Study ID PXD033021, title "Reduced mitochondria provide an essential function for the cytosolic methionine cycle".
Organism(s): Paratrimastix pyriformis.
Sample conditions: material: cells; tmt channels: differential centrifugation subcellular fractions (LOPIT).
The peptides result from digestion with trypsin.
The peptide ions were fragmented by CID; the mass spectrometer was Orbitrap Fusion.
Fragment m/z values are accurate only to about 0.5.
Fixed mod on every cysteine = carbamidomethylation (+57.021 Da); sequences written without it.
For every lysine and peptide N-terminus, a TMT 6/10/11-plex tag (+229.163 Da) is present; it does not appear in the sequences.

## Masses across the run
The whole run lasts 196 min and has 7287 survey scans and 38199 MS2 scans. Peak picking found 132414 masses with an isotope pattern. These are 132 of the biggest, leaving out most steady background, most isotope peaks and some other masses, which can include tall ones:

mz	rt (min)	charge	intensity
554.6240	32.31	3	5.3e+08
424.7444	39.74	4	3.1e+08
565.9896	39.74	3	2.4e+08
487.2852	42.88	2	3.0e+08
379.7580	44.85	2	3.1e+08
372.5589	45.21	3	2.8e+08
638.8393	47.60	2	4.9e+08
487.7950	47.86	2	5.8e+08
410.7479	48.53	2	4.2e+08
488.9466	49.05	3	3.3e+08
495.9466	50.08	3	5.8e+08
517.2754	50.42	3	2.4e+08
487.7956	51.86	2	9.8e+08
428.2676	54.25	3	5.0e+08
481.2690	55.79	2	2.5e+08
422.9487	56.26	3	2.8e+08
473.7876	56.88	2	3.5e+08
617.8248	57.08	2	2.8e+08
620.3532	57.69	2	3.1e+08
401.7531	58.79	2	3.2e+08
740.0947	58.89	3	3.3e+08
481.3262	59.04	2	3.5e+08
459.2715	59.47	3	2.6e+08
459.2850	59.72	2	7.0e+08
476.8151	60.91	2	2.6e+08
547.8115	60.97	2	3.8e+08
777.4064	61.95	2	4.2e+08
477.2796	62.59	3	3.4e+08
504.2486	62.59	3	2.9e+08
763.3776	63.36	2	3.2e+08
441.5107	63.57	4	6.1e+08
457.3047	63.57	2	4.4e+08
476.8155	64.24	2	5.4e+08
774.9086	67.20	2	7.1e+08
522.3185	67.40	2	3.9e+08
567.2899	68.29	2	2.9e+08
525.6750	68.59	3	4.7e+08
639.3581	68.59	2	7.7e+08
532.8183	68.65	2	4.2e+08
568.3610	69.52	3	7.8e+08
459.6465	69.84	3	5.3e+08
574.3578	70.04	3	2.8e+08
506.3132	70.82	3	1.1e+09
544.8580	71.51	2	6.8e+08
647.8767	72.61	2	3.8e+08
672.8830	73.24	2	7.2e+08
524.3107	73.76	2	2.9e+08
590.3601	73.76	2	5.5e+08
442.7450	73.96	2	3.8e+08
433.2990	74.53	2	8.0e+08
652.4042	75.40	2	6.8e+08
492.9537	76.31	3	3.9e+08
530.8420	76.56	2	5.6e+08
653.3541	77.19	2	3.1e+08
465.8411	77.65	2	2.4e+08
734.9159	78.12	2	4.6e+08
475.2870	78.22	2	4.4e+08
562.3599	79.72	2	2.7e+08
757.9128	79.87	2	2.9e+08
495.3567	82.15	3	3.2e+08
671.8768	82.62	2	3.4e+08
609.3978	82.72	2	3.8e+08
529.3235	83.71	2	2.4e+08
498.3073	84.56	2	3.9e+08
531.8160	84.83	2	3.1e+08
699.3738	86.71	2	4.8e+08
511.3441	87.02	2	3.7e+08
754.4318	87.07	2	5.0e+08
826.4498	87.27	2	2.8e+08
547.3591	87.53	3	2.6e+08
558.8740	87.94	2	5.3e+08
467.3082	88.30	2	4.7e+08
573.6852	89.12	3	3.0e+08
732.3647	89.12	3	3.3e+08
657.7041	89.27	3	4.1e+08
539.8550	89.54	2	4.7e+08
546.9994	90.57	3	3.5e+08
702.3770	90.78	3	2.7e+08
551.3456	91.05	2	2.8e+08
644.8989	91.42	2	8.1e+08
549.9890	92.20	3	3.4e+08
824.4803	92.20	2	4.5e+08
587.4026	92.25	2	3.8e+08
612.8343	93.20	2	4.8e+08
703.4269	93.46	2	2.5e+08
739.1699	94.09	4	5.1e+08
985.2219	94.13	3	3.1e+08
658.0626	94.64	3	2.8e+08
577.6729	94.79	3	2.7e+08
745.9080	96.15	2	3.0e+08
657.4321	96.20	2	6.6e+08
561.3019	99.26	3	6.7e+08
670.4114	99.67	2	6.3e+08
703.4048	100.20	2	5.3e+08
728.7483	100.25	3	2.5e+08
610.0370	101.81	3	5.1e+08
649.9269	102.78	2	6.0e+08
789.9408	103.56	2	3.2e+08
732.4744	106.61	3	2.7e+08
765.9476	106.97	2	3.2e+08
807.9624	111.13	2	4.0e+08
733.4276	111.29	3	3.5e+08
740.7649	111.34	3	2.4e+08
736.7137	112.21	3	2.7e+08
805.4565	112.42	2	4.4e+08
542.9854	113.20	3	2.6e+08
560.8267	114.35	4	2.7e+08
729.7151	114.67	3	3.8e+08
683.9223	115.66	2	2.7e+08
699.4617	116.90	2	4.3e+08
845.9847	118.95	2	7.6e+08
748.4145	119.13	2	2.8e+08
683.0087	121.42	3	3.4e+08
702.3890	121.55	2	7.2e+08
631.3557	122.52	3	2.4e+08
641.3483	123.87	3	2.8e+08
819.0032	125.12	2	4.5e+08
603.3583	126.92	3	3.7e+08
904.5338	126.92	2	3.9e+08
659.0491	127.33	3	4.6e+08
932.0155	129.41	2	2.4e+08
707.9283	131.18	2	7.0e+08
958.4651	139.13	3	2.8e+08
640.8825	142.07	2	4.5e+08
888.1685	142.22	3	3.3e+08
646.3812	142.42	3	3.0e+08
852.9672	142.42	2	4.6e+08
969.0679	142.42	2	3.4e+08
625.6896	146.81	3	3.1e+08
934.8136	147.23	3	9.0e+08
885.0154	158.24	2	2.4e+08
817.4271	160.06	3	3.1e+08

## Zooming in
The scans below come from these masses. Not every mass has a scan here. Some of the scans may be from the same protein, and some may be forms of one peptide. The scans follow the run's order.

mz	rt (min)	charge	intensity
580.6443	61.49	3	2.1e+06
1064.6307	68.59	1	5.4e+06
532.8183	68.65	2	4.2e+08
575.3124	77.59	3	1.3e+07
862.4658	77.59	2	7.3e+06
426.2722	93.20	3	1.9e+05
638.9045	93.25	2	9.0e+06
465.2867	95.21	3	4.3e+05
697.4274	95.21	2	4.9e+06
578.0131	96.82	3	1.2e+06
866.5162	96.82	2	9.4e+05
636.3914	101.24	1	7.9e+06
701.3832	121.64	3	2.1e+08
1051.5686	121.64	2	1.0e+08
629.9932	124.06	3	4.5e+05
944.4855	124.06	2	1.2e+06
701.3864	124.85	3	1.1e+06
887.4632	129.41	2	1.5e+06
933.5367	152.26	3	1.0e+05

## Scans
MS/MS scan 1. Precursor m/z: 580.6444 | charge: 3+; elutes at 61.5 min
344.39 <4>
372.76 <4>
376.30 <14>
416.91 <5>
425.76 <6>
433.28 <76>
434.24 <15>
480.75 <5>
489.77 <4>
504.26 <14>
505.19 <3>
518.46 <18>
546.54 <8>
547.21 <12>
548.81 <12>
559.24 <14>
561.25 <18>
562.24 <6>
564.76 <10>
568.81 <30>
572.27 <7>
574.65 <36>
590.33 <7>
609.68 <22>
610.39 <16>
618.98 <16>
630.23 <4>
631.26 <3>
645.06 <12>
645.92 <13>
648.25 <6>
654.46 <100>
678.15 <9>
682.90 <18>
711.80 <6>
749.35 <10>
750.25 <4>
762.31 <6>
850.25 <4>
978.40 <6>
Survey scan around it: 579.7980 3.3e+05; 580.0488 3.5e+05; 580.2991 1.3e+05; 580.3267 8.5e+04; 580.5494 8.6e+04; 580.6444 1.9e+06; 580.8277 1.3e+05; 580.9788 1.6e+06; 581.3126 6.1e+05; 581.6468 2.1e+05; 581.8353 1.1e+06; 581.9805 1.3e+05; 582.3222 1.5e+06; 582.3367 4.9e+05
Ranked matches: {"M(ox)GMIATQGGSGAGK": "60%", "MGM(ox)IATQGGSGAGK": "40%"}
From: Flavodoxin-like domain-containing protein (PAPYR_5731, A0ABQ8UH26)
Fragment matches under the best match:
344.39 <4> = unassigned
372.76 <4> = y7-H2O^2
376.30 <14> = y1
416.91 <5> = unassigned
425.76 <6> = unassigned
433.28 <76> = y2
434.24 <15> = unassigned
480.75 <5> = b7-H2O^2
489.77 <4> = b7^2
504.26 <14> = y3
505.19 <3> = y3 iso1
518.46 <18> = b8^2
546.54 <8> = b9^2
547.21 <12> = unassigned
548.81 <12> = unassigned
559.24 <14> = unassigned
561.25 <18> = y4
562.24 <6> = y4 iso1
564.76 <10> = unassigned
568.81 <30> = unassigned
572.27 <7> = unassigned
574.65 <36> = prec-H2O^3
590.33 <7> = b10^2
609.68 <22> = b11-H2O^2
610.39 <16> = unassigned
618.98 <16> = b11^2
630.23 <4> = unassigned
631.26 <3> = unassigned
645.06 <12> = unassigned
645.92 <13> = unassigned
648.25 <6> = y5
654.46 <100> = b12^2
678.15 <9> = unassigned
682.90 <18> = unassigned
711.80 <6> = unassigned
749.35 <10> = b5
750.25 <4> = b5 iso1
762.31 <6> = y7
850.25 <4> = unassigned
978.40 <6> = b7

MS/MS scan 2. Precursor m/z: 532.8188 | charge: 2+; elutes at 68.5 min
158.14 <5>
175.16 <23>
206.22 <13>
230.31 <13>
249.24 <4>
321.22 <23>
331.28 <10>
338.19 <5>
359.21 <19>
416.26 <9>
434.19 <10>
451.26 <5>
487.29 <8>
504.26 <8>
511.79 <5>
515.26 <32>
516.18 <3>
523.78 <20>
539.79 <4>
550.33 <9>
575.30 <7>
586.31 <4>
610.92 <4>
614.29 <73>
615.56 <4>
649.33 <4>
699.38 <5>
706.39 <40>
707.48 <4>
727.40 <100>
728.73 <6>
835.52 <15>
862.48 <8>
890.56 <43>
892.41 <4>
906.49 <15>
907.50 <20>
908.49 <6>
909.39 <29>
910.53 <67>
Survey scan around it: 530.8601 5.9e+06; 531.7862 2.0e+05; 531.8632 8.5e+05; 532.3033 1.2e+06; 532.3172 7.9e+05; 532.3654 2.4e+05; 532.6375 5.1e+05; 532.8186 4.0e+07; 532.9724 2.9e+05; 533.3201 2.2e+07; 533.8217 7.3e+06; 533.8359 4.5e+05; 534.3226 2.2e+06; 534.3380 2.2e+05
Ranked matches: {"EGVVLYR": "99%"}
From: Ribosomal protein L15 (PAPYR_7334, A0ABQ8UDB3)
Fragment matches:
158.14 <5> = y1-NH3
175.16 <23> = y1
206.22 <13> = unassigned
230.31 <13> = unassigned
249.24 <4> = unassigned
321.22 <23> = y2-NH3
331.28 <10> = a1
338.19 <5> = y2
359.21 <19> = b1
416.26 <9> = b2
434.19 <10> = y3-NH3
451.26 <5> = y3
487.29 <8> = a3
504.26 <8> = unassigned
511.79 <5> = unassigned
515.26 <32> = b3
516.18 <3> = b3 iso1
523.78 <20> = prec-H2O^2
539.79 <4> = unassigned
550.33 <9> = y4
575.30 <7> = unassigned
586.31 <4> = a4
610.92 <4> = unassigned
614.29 <73> = b4
615.56 <4> = unassigned
649.33 <4> = y5
699.38 <5> = a5
706.39 <40> = y6
707.48 <4> = y6 iso1
727.40 <100> = b5
728.73 <6> = unassigned
835.52 <15> = unassigned
862.48 <8> = a6
890.56 <43> = b6
892.41 <4> = unassigned
906.49 <15> = unassigned
907.50 <20> = unassigned
908.49 <6> = unassigned
909.39 <29> = unassigned
910.53 <67> = unassigned

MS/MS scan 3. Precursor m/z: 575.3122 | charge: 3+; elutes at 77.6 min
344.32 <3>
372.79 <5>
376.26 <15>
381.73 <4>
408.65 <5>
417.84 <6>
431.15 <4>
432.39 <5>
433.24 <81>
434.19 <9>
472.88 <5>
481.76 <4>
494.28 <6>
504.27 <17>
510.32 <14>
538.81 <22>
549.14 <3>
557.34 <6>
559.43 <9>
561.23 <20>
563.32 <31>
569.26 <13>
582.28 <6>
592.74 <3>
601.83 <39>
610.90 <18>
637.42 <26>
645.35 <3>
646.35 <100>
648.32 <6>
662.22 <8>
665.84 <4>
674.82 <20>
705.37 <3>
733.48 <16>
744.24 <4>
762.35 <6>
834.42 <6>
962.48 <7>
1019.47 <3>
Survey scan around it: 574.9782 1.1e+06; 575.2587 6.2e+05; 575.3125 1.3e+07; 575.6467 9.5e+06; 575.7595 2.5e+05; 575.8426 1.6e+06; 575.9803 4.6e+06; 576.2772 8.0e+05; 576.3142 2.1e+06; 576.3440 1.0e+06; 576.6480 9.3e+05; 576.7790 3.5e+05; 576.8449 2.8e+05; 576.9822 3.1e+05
Ranked matches: {"MGMIATQGGSGAGK": "99%"}
From: Flavodoxin-like domain-containing protein (PAPYR_5731, A0ABQ8UH26)
Fragment matches:
344.32 <3> = unassigned
372.79 <5> = unassigned
376.26 <15> = y1
381.73 <4> = y7^2
408.65 <5> = unassigned
417.84 <6> = unassigned
431.15 <4> = unassigned
432.39 <5> = unassigned
433.24 <81> = y2
434.19 <9> = y2 iso1
472.88 <5> = b7-H2O^2
481.76 <4> = b7^2
494.28 <6> = unassigned
504.27 <17> = y3
510.32 <14> = b8^2
538.81 <22> = b9^2
549.14 <3> = b3
557.34 <6> = unassigned
559.43 <9> = unassigned
561.23 <20> = y4
563.32 <31> = unassigned
569.26 <13> = prec-H2O^3
582.28 <6> = b10^2
592.74 <3> = unassigned
601.83 <39> = b11-H2O^2
610.90 <18> = b11^2
637.42 <26> = b12-H2O^2
645.35 <3> = unassigned
646.35 <100> = b12^2
648.32 <6> = y5
662.22 <8> = b4
665.84 <4> = b13-H2O^2
674.82 <20> = b13^2
705.37 <3> = y6
733.48 <16> = b5
744.24 <4> = unassigned
762.35 <6> = y7
834.42 <6> = b6
962.48 <7> = b7
1019.47 <3> = b8

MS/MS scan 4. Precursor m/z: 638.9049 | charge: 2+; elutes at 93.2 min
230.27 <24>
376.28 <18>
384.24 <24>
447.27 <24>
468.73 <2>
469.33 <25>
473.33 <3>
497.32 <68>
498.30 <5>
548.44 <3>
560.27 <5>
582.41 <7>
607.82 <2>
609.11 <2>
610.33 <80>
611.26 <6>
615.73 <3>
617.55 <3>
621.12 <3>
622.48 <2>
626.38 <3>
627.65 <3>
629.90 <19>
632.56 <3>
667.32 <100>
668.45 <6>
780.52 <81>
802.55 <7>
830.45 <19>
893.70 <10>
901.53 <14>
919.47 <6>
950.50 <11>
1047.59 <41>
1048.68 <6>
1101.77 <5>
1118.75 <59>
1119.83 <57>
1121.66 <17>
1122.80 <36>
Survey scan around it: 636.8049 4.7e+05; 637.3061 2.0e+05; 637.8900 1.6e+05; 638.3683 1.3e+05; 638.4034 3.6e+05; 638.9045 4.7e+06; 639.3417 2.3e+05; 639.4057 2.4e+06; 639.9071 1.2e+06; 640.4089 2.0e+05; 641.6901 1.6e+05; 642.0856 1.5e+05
Ranked matches: {"PGILGYAK": "99%"}
From: Flavodoxin-like domain-containing protein (PAPYR_5731, A0ABQ8UH26)
Fragment matches:
230.27 <24> = unassigned
376.28 <18> = y1
384.24 <24> = b2
447.27 <24> = y2
468.73 <2> = unassigned
469.33 <25> = a3
473.33 <3> = unassigned
497.32 <68> = b3
498.30 <5> = b3 iso1
548.44 <3> = unassigned
560.27 <5> = unassigned
582.41 <7> = a4
607.82 <2> = unassigned
609.11 <2> = unassigned
610.33 <80> = y3 or b4
611.26 <6> = unassigned
615.73 <3> = unassigned
617.55 <3> = unassigned
621.12 <3> = unassigned
622.48 <2> = unassigned
626.38 <3> = unassigned
627.65 <3> = unassigned
629.90 <19> = prec-H2O^2
632.56 <3> = unassigned
667.32 <100> = y4
668.45 <6> = y4 iso1
780.52 <81> = y5
802.55 <7> = a6
830.45 <19> = b6
893.70 <10> = y6
901.53 <14> = b7
919.47 <6> = unassigned
950.50 <11> = y7
1047.59 <41> = unassigned
1048.68 <6> = unassigned
1101.77 <5> = unassigned
1118.75 <59> = unassigned
1119.83 <57> = unassigned
1121.66 <17> = unassigned
1122.80 <36> = unassigned

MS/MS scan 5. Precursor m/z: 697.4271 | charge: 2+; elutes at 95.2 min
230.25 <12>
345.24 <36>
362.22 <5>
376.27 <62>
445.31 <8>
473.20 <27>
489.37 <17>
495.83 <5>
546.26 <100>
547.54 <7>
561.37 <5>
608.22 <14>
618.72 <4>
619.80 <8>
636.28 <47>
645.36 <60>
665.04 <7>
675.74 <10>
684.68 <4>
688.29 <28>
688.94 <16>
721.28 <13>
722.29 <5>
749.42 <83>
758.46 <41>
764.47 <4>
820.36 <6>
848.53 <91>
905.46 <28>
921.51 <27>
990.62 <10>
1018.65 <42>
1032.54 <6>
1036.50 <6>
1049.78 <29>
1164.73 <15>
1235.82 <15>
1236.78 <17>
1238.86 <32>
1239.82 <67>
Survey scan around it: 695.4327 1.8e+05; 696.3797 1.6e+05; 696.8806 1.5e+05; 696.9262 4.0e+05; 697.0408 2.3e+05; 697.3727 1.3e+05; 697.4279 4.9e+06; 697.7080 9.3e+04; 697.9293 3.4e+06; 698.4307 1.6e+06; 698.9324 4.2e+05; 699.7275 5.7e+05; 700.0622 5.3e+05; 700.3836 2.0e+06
Ranked matches: {"N(deam)QYLVGIK": "99%"}
From: Ribosomal protein L15 (PAPYR_7334, A0ABQ8UDB3)
Fragment matches:
230.25 <12> = unassigned
345.24 <36> = b1
362.22 <5> = unassigned
376.27 <62> = y1
445.31 <8> = a2
473.20 <27> = b2
489.37 <17> = y2
495.83 <5> = unassigned
546.26 <100> = y3
547.54 <7> = unassigned
561.37 <5> = unassigned
608.22 <14> = a3
618.72 <4> = unassigned
619.80 <8> = unassigned
636.28 <47> = b3
645.36 <60> = y4
665.04 <7> = unassigned
675.74 <10> = unassigned
684.68 <4> = unassigned
688.29 <28> = prec-H2O^2
688.94 <16> = unassigned
721.28 <13> = unassigned
722.29 <5> = unassigned
749.42 <83> = b4
758.46 <41> = y5
764.47 <4> = unassigned
820.36 <6> = a5
848.53 <91> = b5
905.46 <28> = b6
921.51 <27> = y6
990.62 <10> = a7
1018.65 <42> = b7
1032.54 <6> = y7-NH3
1036.50 <6> = unassigned
1049.78 <29> = y7
1164.73 <15> = unassigned
1235.82 <15> = unassigned
1236.78 <17> = unassigned
1238.86 <32> = unassigned
1239.82 <67> = unassigned

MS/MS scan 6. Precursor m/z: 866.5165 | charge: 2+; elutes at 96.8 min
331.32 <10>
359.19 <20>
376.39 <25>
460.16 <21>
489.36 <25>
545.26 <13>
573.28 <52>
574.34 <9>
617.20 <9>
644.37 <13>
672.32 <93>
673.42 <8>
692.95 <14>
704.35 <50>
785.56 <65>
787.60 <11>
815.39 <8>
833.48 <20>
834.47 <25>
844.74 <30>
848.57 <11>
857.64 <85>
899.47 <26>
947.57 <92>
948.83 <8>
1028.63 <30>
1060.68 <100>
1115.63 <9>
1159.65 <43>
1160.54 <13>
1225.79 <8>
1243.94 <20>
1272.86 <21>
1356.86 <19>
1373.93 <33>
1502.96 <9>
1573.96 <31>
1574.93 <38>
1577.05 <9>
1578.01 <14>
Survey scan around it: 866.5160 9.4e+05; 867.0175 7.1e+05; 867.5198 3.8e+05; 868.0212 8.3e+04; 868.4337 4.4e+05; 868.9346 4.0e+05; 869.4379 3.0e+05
Ranked matches: {"ETLVINESQLK": "99%"}
From: Flavodoxin-like domain-containing protein (PAPYR_5731, A0ABQ8UH26)
Fragment matches:
331.32 <10> = a1
359.19 <20> = b1
376.39 <25> = y1
460.16 <21> = b2
489.36 <25> = y2
545.26 <13> = a3
573.28 <52> = b3
574.34 <9> = b3 iso1
617.20 <9> = y3
644.37 <13> = a4
672.32 <93> = b4
673.42 <8> = b4 iso1
692.95 <14> = unassigned
704.35 <50> = y4
785.56 <65> = b5
787.60 <11> = unassigned
815.39 <8> = y5-H2O
833.48 <20> = y5
834.47 <25> = unassigned
844.74 <30> = unassigned
848.57 <11> = unassigned
857.64 <85> = prec-H2O^2
899.47 <26> = b6
947.57 <92> = y6
948.83 <8> = unassigned
1028.63 <30> = b7
1060.68 <100> = y7
1115.63 <9> = b8
1159.65 <43> = y8
1160.54 <13> = y8 iso1
1225.79 <8> = b9-H2O
1243.94 <20> = b9
1272.86 <21> = y9
1356.86 <19> = b10
1373.93 <33> = y10
1502.96 <9> = unassigned
1573.96 <31> = unassigned
1574.93 <38> = unassigned
1577.05 <9> = unassigned
1578.01 <14> = unassigned

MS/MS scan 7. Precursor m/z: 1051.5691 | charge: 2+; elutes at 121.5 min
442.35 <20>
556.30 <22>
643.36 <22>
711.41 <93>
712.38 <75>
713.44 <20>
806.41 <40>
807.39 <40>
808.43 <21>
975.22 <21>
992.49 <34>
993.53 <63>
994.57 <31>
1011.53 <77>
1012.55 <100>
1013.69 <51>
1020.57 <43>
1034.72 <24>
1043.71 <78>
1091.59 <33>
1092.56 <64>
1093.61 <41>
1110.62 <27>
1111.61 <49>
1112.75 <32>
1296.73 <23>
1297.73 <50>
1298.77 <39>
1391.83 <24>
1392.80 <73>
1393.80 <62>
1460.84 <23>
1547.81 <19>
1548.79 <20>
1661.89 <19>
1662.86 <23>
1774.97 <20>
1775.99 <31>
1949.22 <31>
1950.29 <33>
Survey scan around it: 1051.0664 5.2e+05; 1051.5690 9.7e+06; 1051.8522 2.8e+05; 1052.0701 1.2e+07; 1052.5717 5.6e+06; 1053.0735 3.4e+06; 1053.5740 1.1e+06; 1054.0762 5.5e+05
Ranked matches: {"VLNSYWVGQDSTFK": "99%"}
From: Ribosomal protein L15 (PAPYR_7334, A0ABQ8UDB3)
Fragment matches:
442.35 <20> = b2
556.30 <22> = b3
643.36 <22> = b4
711.41 <93> = y4
712.38 <75> = unassigned
713.44 <20> = unassigned
806.41 <40> = b5
807.39 <40> = unassigned
808.43 <21> = unassigned
975.22 <21> = unassigned
992.49 <34> = b6
993.53 <63> = unassigned
994.57 <31> = unassigned
1011.53 <77> = y7
1012.55 <100> = unassigned
1013.69 <51> = unassigned
1020.57 <43> = unassigned
1034.72 <24> = unassigned
1043.71 <78> = unassigned
1091.59 <33> = b7
1092.56 <64> = unassigned
1093.61 <41> = unassigned
1110.62 <27> = y8
1111.61 <49> = unassigned
1112.75 <32> = unassigned
1296.73 <23> = y9
1297.73 <50> = unassigned
1298.77 <39> = unassigned
1391.83 <24> = b10
1392.80 <73> = unassigned
1393.80 <62> = unassigned
1460.84 <23> = b11-H2O
1547.81 <19> = unassigned
1548.79 <20> = unassigned
1661.89 <19> = unassigned
1662.86 <23> = unassigned
1774.97 <20> = unassigned
1775.99 <31> = unassigned
1949.22 <31> = unassigned
1950.29 <33> = unassigned

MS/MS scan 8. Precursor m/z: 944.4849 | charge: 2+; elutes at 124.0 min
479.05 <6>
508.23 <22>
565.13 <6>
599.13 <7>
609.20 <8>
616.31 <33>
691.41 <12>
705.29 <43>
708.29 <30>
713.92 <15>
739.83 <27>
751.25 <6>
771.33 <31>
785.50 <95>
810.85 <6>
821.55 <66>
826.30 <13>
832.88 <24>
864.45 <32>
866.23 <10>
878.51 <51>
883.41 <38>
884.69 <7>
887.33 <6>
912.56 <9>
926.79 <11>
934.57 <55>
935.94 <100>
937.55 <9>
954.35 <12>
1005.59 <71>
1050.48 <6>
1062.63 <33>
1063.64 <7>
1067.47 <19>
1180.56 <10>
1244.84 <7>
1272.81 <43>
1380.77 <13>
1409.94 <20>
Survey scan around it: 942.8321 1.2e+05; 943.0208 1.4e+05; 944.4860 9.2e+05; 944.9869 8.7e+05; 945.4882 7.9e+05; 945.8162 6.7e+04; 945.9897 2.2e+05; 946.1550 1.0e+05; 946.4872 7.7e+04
Ranked matches: {"YDTVIIAGPIHCWN": "99%"}
From: Flavodoxin-like domain-containing protein (PAPYR_5731, A0ABQ8UH26)
Fragment matches:
479.05 <6> = y3
508.23 <22> = b2
565.13 <6> = unassigned
599.13 <7> = y4-NH3
609.20 <8> = b3
616.31 <33> = y4
691.41 <12> = unassigned
705.29 <43> = unassigned
708.29 <30> = b4
713.92 <15> = unassigned
739.83 <27> = unassigned
751.25 <6> = unassigned
771.33 <31> = unassigned
785.50 <95> = b12^2
810.85 <6> = unassigned
821.55 <66> = b5
826.30 <13> = y6
832.88 <24> = unassigned
864.45 <32> = unassigned
866.23 <10> = unassigned
878.51 <51> = b13^2
883.41 <38> = y7
884.69 <7> = unassigned
887.33 <6> = unassigned
912.56 <9> = unassigned
926.79 <11> = unassigned
934.57 <55> = b6
935.94 <100> = unassigned
937.55 <9> = y8-NH3
954.35 <12> = y8
1005.59 <71> = b7
1050.48 <6> = y9-NH3
1062.63 <33> = b8
1063.64 <7> = b8 iso1
1067.47 <19> = y9
1180.56 <10> = y10
1244.84 <7> = a10
1272.81 <43> = b10
1380.77 <13> = y12
1409.94 <20> = b11

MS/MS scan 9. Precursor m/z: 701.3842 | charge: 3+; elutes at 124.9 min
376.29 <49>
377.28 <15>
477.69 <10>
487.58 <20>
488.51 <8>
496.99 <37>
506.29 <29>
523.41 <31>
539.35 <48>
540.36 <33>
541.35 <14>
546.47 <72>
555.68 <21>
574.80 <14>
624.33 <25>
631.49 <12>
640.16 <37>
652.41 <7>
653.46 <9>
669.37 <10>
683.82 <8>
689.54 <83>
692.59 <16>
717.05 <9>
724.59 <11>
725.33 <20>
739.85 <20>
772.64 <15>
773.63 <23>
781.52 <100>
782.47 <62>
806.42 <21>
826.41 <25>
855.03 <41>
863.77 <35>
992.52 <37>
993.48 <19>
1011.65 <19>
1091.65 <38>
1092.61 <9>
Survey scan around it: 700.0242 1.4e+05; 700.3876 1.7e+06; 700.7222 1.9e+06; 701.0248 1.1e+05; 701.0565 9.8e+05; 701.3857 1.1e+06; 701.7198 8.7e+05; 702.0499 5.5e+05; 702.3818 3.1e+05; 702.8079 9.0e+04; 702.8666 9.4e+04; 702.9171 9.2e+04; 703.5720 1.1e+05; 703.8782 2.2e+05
The same neutral mass as scan 7, in a different charge state, but 3 min later. Shared peaks include scan 7's b5, b6, b7 and y7.
Ranked matches: {"VLNSYWVGQDSTFK": "99%"}
From: Ribosomal protein L15 (PAPYR_7334, A0ABQ8UDB3)
Fragment matches:
376.29 <49> = y1
377.28 <15> = y1 iso1
477.69 <10> = y6^2
487.58 <20> = unassigned
488.51 <8> = unassigned
496.99 <37> = unassigned
506.29 <29> = y7^2 or y2-NH3
523.41 <31> = y2
539.35 <48> = b3-NH3
540.36 <33> = unassigned
541.35 <14> = unassigned
546.47 <72> = b7^2
555.68 <21> = y8^2
574.80 <14> = b8^2
624.33 <25> = y3
631.49 <12> = unassigned
640.16 <37> = unassigned
652.41 <7> = unassigned
653.46 <9> = unassigned
669.37 <10> = unassigned
683.82 <8> = unassigned
689.54 <83> = unassigned
692.59 <16> = unassigned
717.05 <9> = unassigned
724.59 <11> = unassigned
725.33 <20> = unassigned
739.85 <20> = b11^2
772.64 <15> = unassigned
773.63 <23> = unassigned
781.52 <100> = b12-H2O^2
782.47 <62> = unassigned
806.42 <21> = b5
826.41 <25> = y5
855.03 <41> = b13-H2O^2
863.77 <35> = b13^2
992.52 <37> = b6
993.48 <19> = b6 iso1
1011.65 <19> = y7
1091.65 <38> = b7
1092.61 <9> = b7 iso1

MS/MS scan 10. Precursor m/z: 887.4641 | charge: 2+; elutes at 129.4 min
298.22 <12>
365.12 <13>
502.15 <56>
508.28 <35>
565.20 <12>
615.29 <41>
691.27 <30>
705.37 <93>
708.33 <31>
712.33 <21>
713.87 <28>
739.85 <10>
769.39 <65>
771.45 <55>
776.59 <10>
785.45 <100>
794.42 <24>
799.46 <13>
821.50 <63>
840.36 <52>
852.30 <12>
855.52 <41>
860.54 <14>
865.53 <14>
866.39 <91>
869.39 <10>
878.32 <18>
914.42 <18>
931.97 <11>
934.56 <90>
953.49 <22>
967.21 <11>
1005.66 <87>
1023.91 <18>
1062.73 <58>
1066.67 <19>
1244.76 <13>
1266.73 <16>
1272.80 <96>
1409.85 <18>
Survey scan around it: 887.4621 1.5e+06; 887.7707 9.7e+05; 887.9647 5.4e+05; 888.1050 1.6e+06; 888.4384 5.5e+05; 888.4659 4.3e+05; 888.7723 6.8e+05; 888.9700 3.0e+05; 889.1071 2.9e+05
Compared with scan 8, this peptide measures about 114.04 Da lighter. The peaks in common include scan 8's b4, b5, b6, b7, b8, b10, b11 and b12^2. Moved by the same mass: scan 8's y3 to 365.12 (y2 here), y4 to 502.15 (y3 here), y6 to 712.33 (y5 here), y7 to 769.39 (y6 here), y8 to 840.36 (y7 here).
Ranked matches: {"YDTVIIAGPIHCW": "99%"}
From: Flavodoxin-like domain-containing protein (PAPYR_5731, A0ABQ8UH26)
Fragment matches:
298.22 <12> = unassigned
365.12 <13> = y2
502.15 <56> = y3
508.28 <35> = b2
565.20 <12> = unassigned
615.29 <41> = y4
691.27 <30> = unassigned
705.37 <93> = b11^2
708.33 <31> = b4
712.33 <21> = y5
713.87 <28> = unassigned
739.85 <10> = unassigned
769.39 <65> = y6
771.45 <55> = unassigned
776.59 <10> = b12-H2O^2
785.45 <100> = b12^2
794.42 <24> = unassigned
799.46 <13> = unassigned
821.50 <63> = b5
840.36 <52> = y7
852.30 <12> = unassigned
855.52 <41> = unassigned
860.54 <14> = unassigned
865.53 <14> = unassigned
866.39 <91> = unassigned
869.39 <10> = unassigned
878.32 <18> = prec-H2O^2
914.42 <18> = unassigned
931.97 <11> = unassigned
934.56 <90> = b6
953.49 <22> = y8
967.21 <11> = unassigned
1005.66 <87> = b7
1023.91 <18> = unassigned
1062.73 <58> = b8
1066.67 <19> = y9
1244.76 <13> = a10
1266.73 <16> = y11
1272.80 <96> = b10
1409.85 <18> = b11

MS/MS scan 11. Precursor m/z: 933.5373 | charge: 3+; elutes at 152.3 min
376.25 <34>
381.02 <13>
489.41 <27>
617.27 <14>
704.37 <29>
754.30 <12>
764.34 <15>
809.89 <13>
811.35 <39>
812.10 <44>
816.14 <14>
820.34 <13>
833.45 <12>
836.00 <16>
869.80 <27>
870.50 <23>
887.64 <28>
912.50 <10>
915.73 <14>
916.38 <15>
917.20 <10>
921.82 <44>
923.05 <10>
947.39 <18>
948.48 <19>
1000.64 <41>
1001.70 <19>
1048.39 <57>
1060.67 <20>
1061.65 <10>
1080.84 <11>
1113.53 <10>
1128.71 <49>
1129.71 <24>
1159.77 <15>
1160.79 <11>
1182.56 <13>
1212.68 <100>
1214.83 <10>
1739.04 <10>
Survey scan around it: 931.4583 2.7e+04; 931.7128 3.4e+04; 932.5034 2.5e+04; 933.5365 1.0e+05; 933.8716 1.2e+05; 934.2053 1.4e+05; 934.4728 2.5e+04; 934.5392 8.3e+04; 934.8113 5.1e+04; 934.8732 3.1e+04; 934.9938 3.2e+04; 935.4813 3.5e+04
Relative to scan 6, the neutral mass is about 1066.57 Da heavier. The peaks in common include scan 6's y1, y2, y3, y4, y5, y6, y7 and y8. Moved by the same mass: scan 6's b4 to 1739.04 (b15 here).
Ranked matches: {"SASDLLALQPAETLVINESQLK": "99%"}
From: Flavodoxin-like domain-containing protein (PAPYR_5731, A0ABQ8UH26)
Fragment matches:
376.25 <34> = y1
381.02 <13> = unassigned
489.41 <27> = y2
617.27 <14> = y3
704.37 <29> = y4
754.30 <12> = unassigned
764.34 <15> = b13^2
809.89 <13> = unassigned
811.35 <39> = b14-H2O^2
812.10 <44> = unassigned
816.14 <14> = unassigned
820.34 <13> = b14^2
833.45 <12> = y5
836.00 <16> = y13^2
869.80 <27> = unassigned
870.50 <23> = unassigned
887.64 <28> = b7
912.50 <10> = unassigned
915.73 <14> = unassigned
916.38 <15> = unassigned
917.20 <10> = unassigned
921.82 <44> = unassigned
923.05 <10> = unassigned
947.39 <18> = y6
948.48 <19> = unassigned
1000.64 <41> = b8
1001.70 <19> = b8 iso1
1048.39 <57> = b18^2
1060.67 <20> = y7
1061.65 <10> = y7 iso1
1080.84 <11> = unassigned
1113.53 <10> = unassigned
1128.71 <49> = b9
1129.71 <24> = b9 iso1
1159.77 <15> = y8
1160.79 <11> = y8 iso1
1182.56 <13> = unassigned
1212.68 <100> = unassigned
1214.83 <10> = unassigned
1739.04 <10> = b15

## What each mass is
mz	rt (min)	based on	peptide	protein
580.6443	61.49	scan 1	M(ox)GMIATQGGSGAGK (site uncertain)	Flavodoxin-like domain-containing protein (A0ABQ8UH26)
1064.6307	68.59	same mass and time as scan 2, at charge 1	EGVVLYR	Ribosomal protein L15 (A0ABQ8UDB3)
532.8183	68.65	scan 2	EGVVLYR	Ribosomal protein L15 (A0ABQ8UDB3)
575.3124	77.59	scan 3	MGMIATQGGSGAGK	Flavodoxin-like domain-containing protein (A0ABQ8UH26)
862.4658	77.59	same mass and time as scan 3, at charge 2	MGMIATQGGSGAGK	Flavodoxin-like domain-containing protein (A0ABQ8UH26)
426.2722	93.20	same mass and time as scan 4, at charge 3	PGILGYAK	Flavodoxin-like domain-containing protein (A0ABQ8UH26)
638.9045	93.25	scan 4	PGILGYAK	Flavodoxin-like domain-containing protein (A0ABQ8UH26)
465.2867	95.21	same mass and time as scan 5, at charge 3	N(deam)QYLVGIK	Ribosomal protein L15 (A0ABQ8UDB3)
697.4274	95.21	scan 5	N(deam)QYLVGIK	Ribosomal protein L15 (A0ABQ8UDB3)
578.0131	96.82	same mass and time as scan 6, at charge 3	ETLVINESQLK	Flavodoxin-like domain-containing protein (A0ABQ8UH26)
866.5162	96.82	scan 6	ETLVINESQLK	Flavodoxin-like domain-containing protein (A0ABQ8UH26)
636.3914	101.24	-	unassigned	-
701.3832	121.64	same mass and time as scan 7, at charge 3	VLNSYWVGQDSTFK	Ribosomal protein L15 (A0ABQ8UDB3)
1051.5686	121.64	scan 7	VLNSYWVGQDSTFK	Ribosomal protein L15 (A0ABQ8UDB3)
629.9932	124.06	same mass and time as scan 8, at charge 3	YDTVIIAGPIHCWN	Flavodoxin-like domain-containing protein (A0ABQ8UH26)
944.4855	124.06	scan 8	YDTVIIAGPIHCWN	Flavodoxin-like domain-containing protein (A0ABQ8UH26)
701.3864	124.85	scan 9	VLNSYWVGQDSTFK	Ribosomal protein L15 (A0ABQ8UDB3)
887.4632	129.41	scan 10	YDTVIIAGPIHCW	Flavodoxin-like domain-containing protein (A0ABQ8UH26)
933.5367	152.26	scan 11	SASDLLALQPAETLVINESQLK	Flavodoxin-like domain-containing protein (A0ABQ8UH26)

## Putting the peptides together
- Scans 1, 3, 4, 6, 8, 10 and 11: 6 peptides of Flavodoxin-like domain-containing protein (PAPYR_5731, A0ABQ8UH26). These scans cover residues 62-69, 93-106, 131-144 and 148-169 of its 209 residues.
- Scans 2, 5, 7 and 9: 3 peptides of Ribosomal protein L15 (PAPYR_7334, A0ABQ8UDB3). These scans cover residues 57-63, 84-91 and 113-126 of its 202 residues.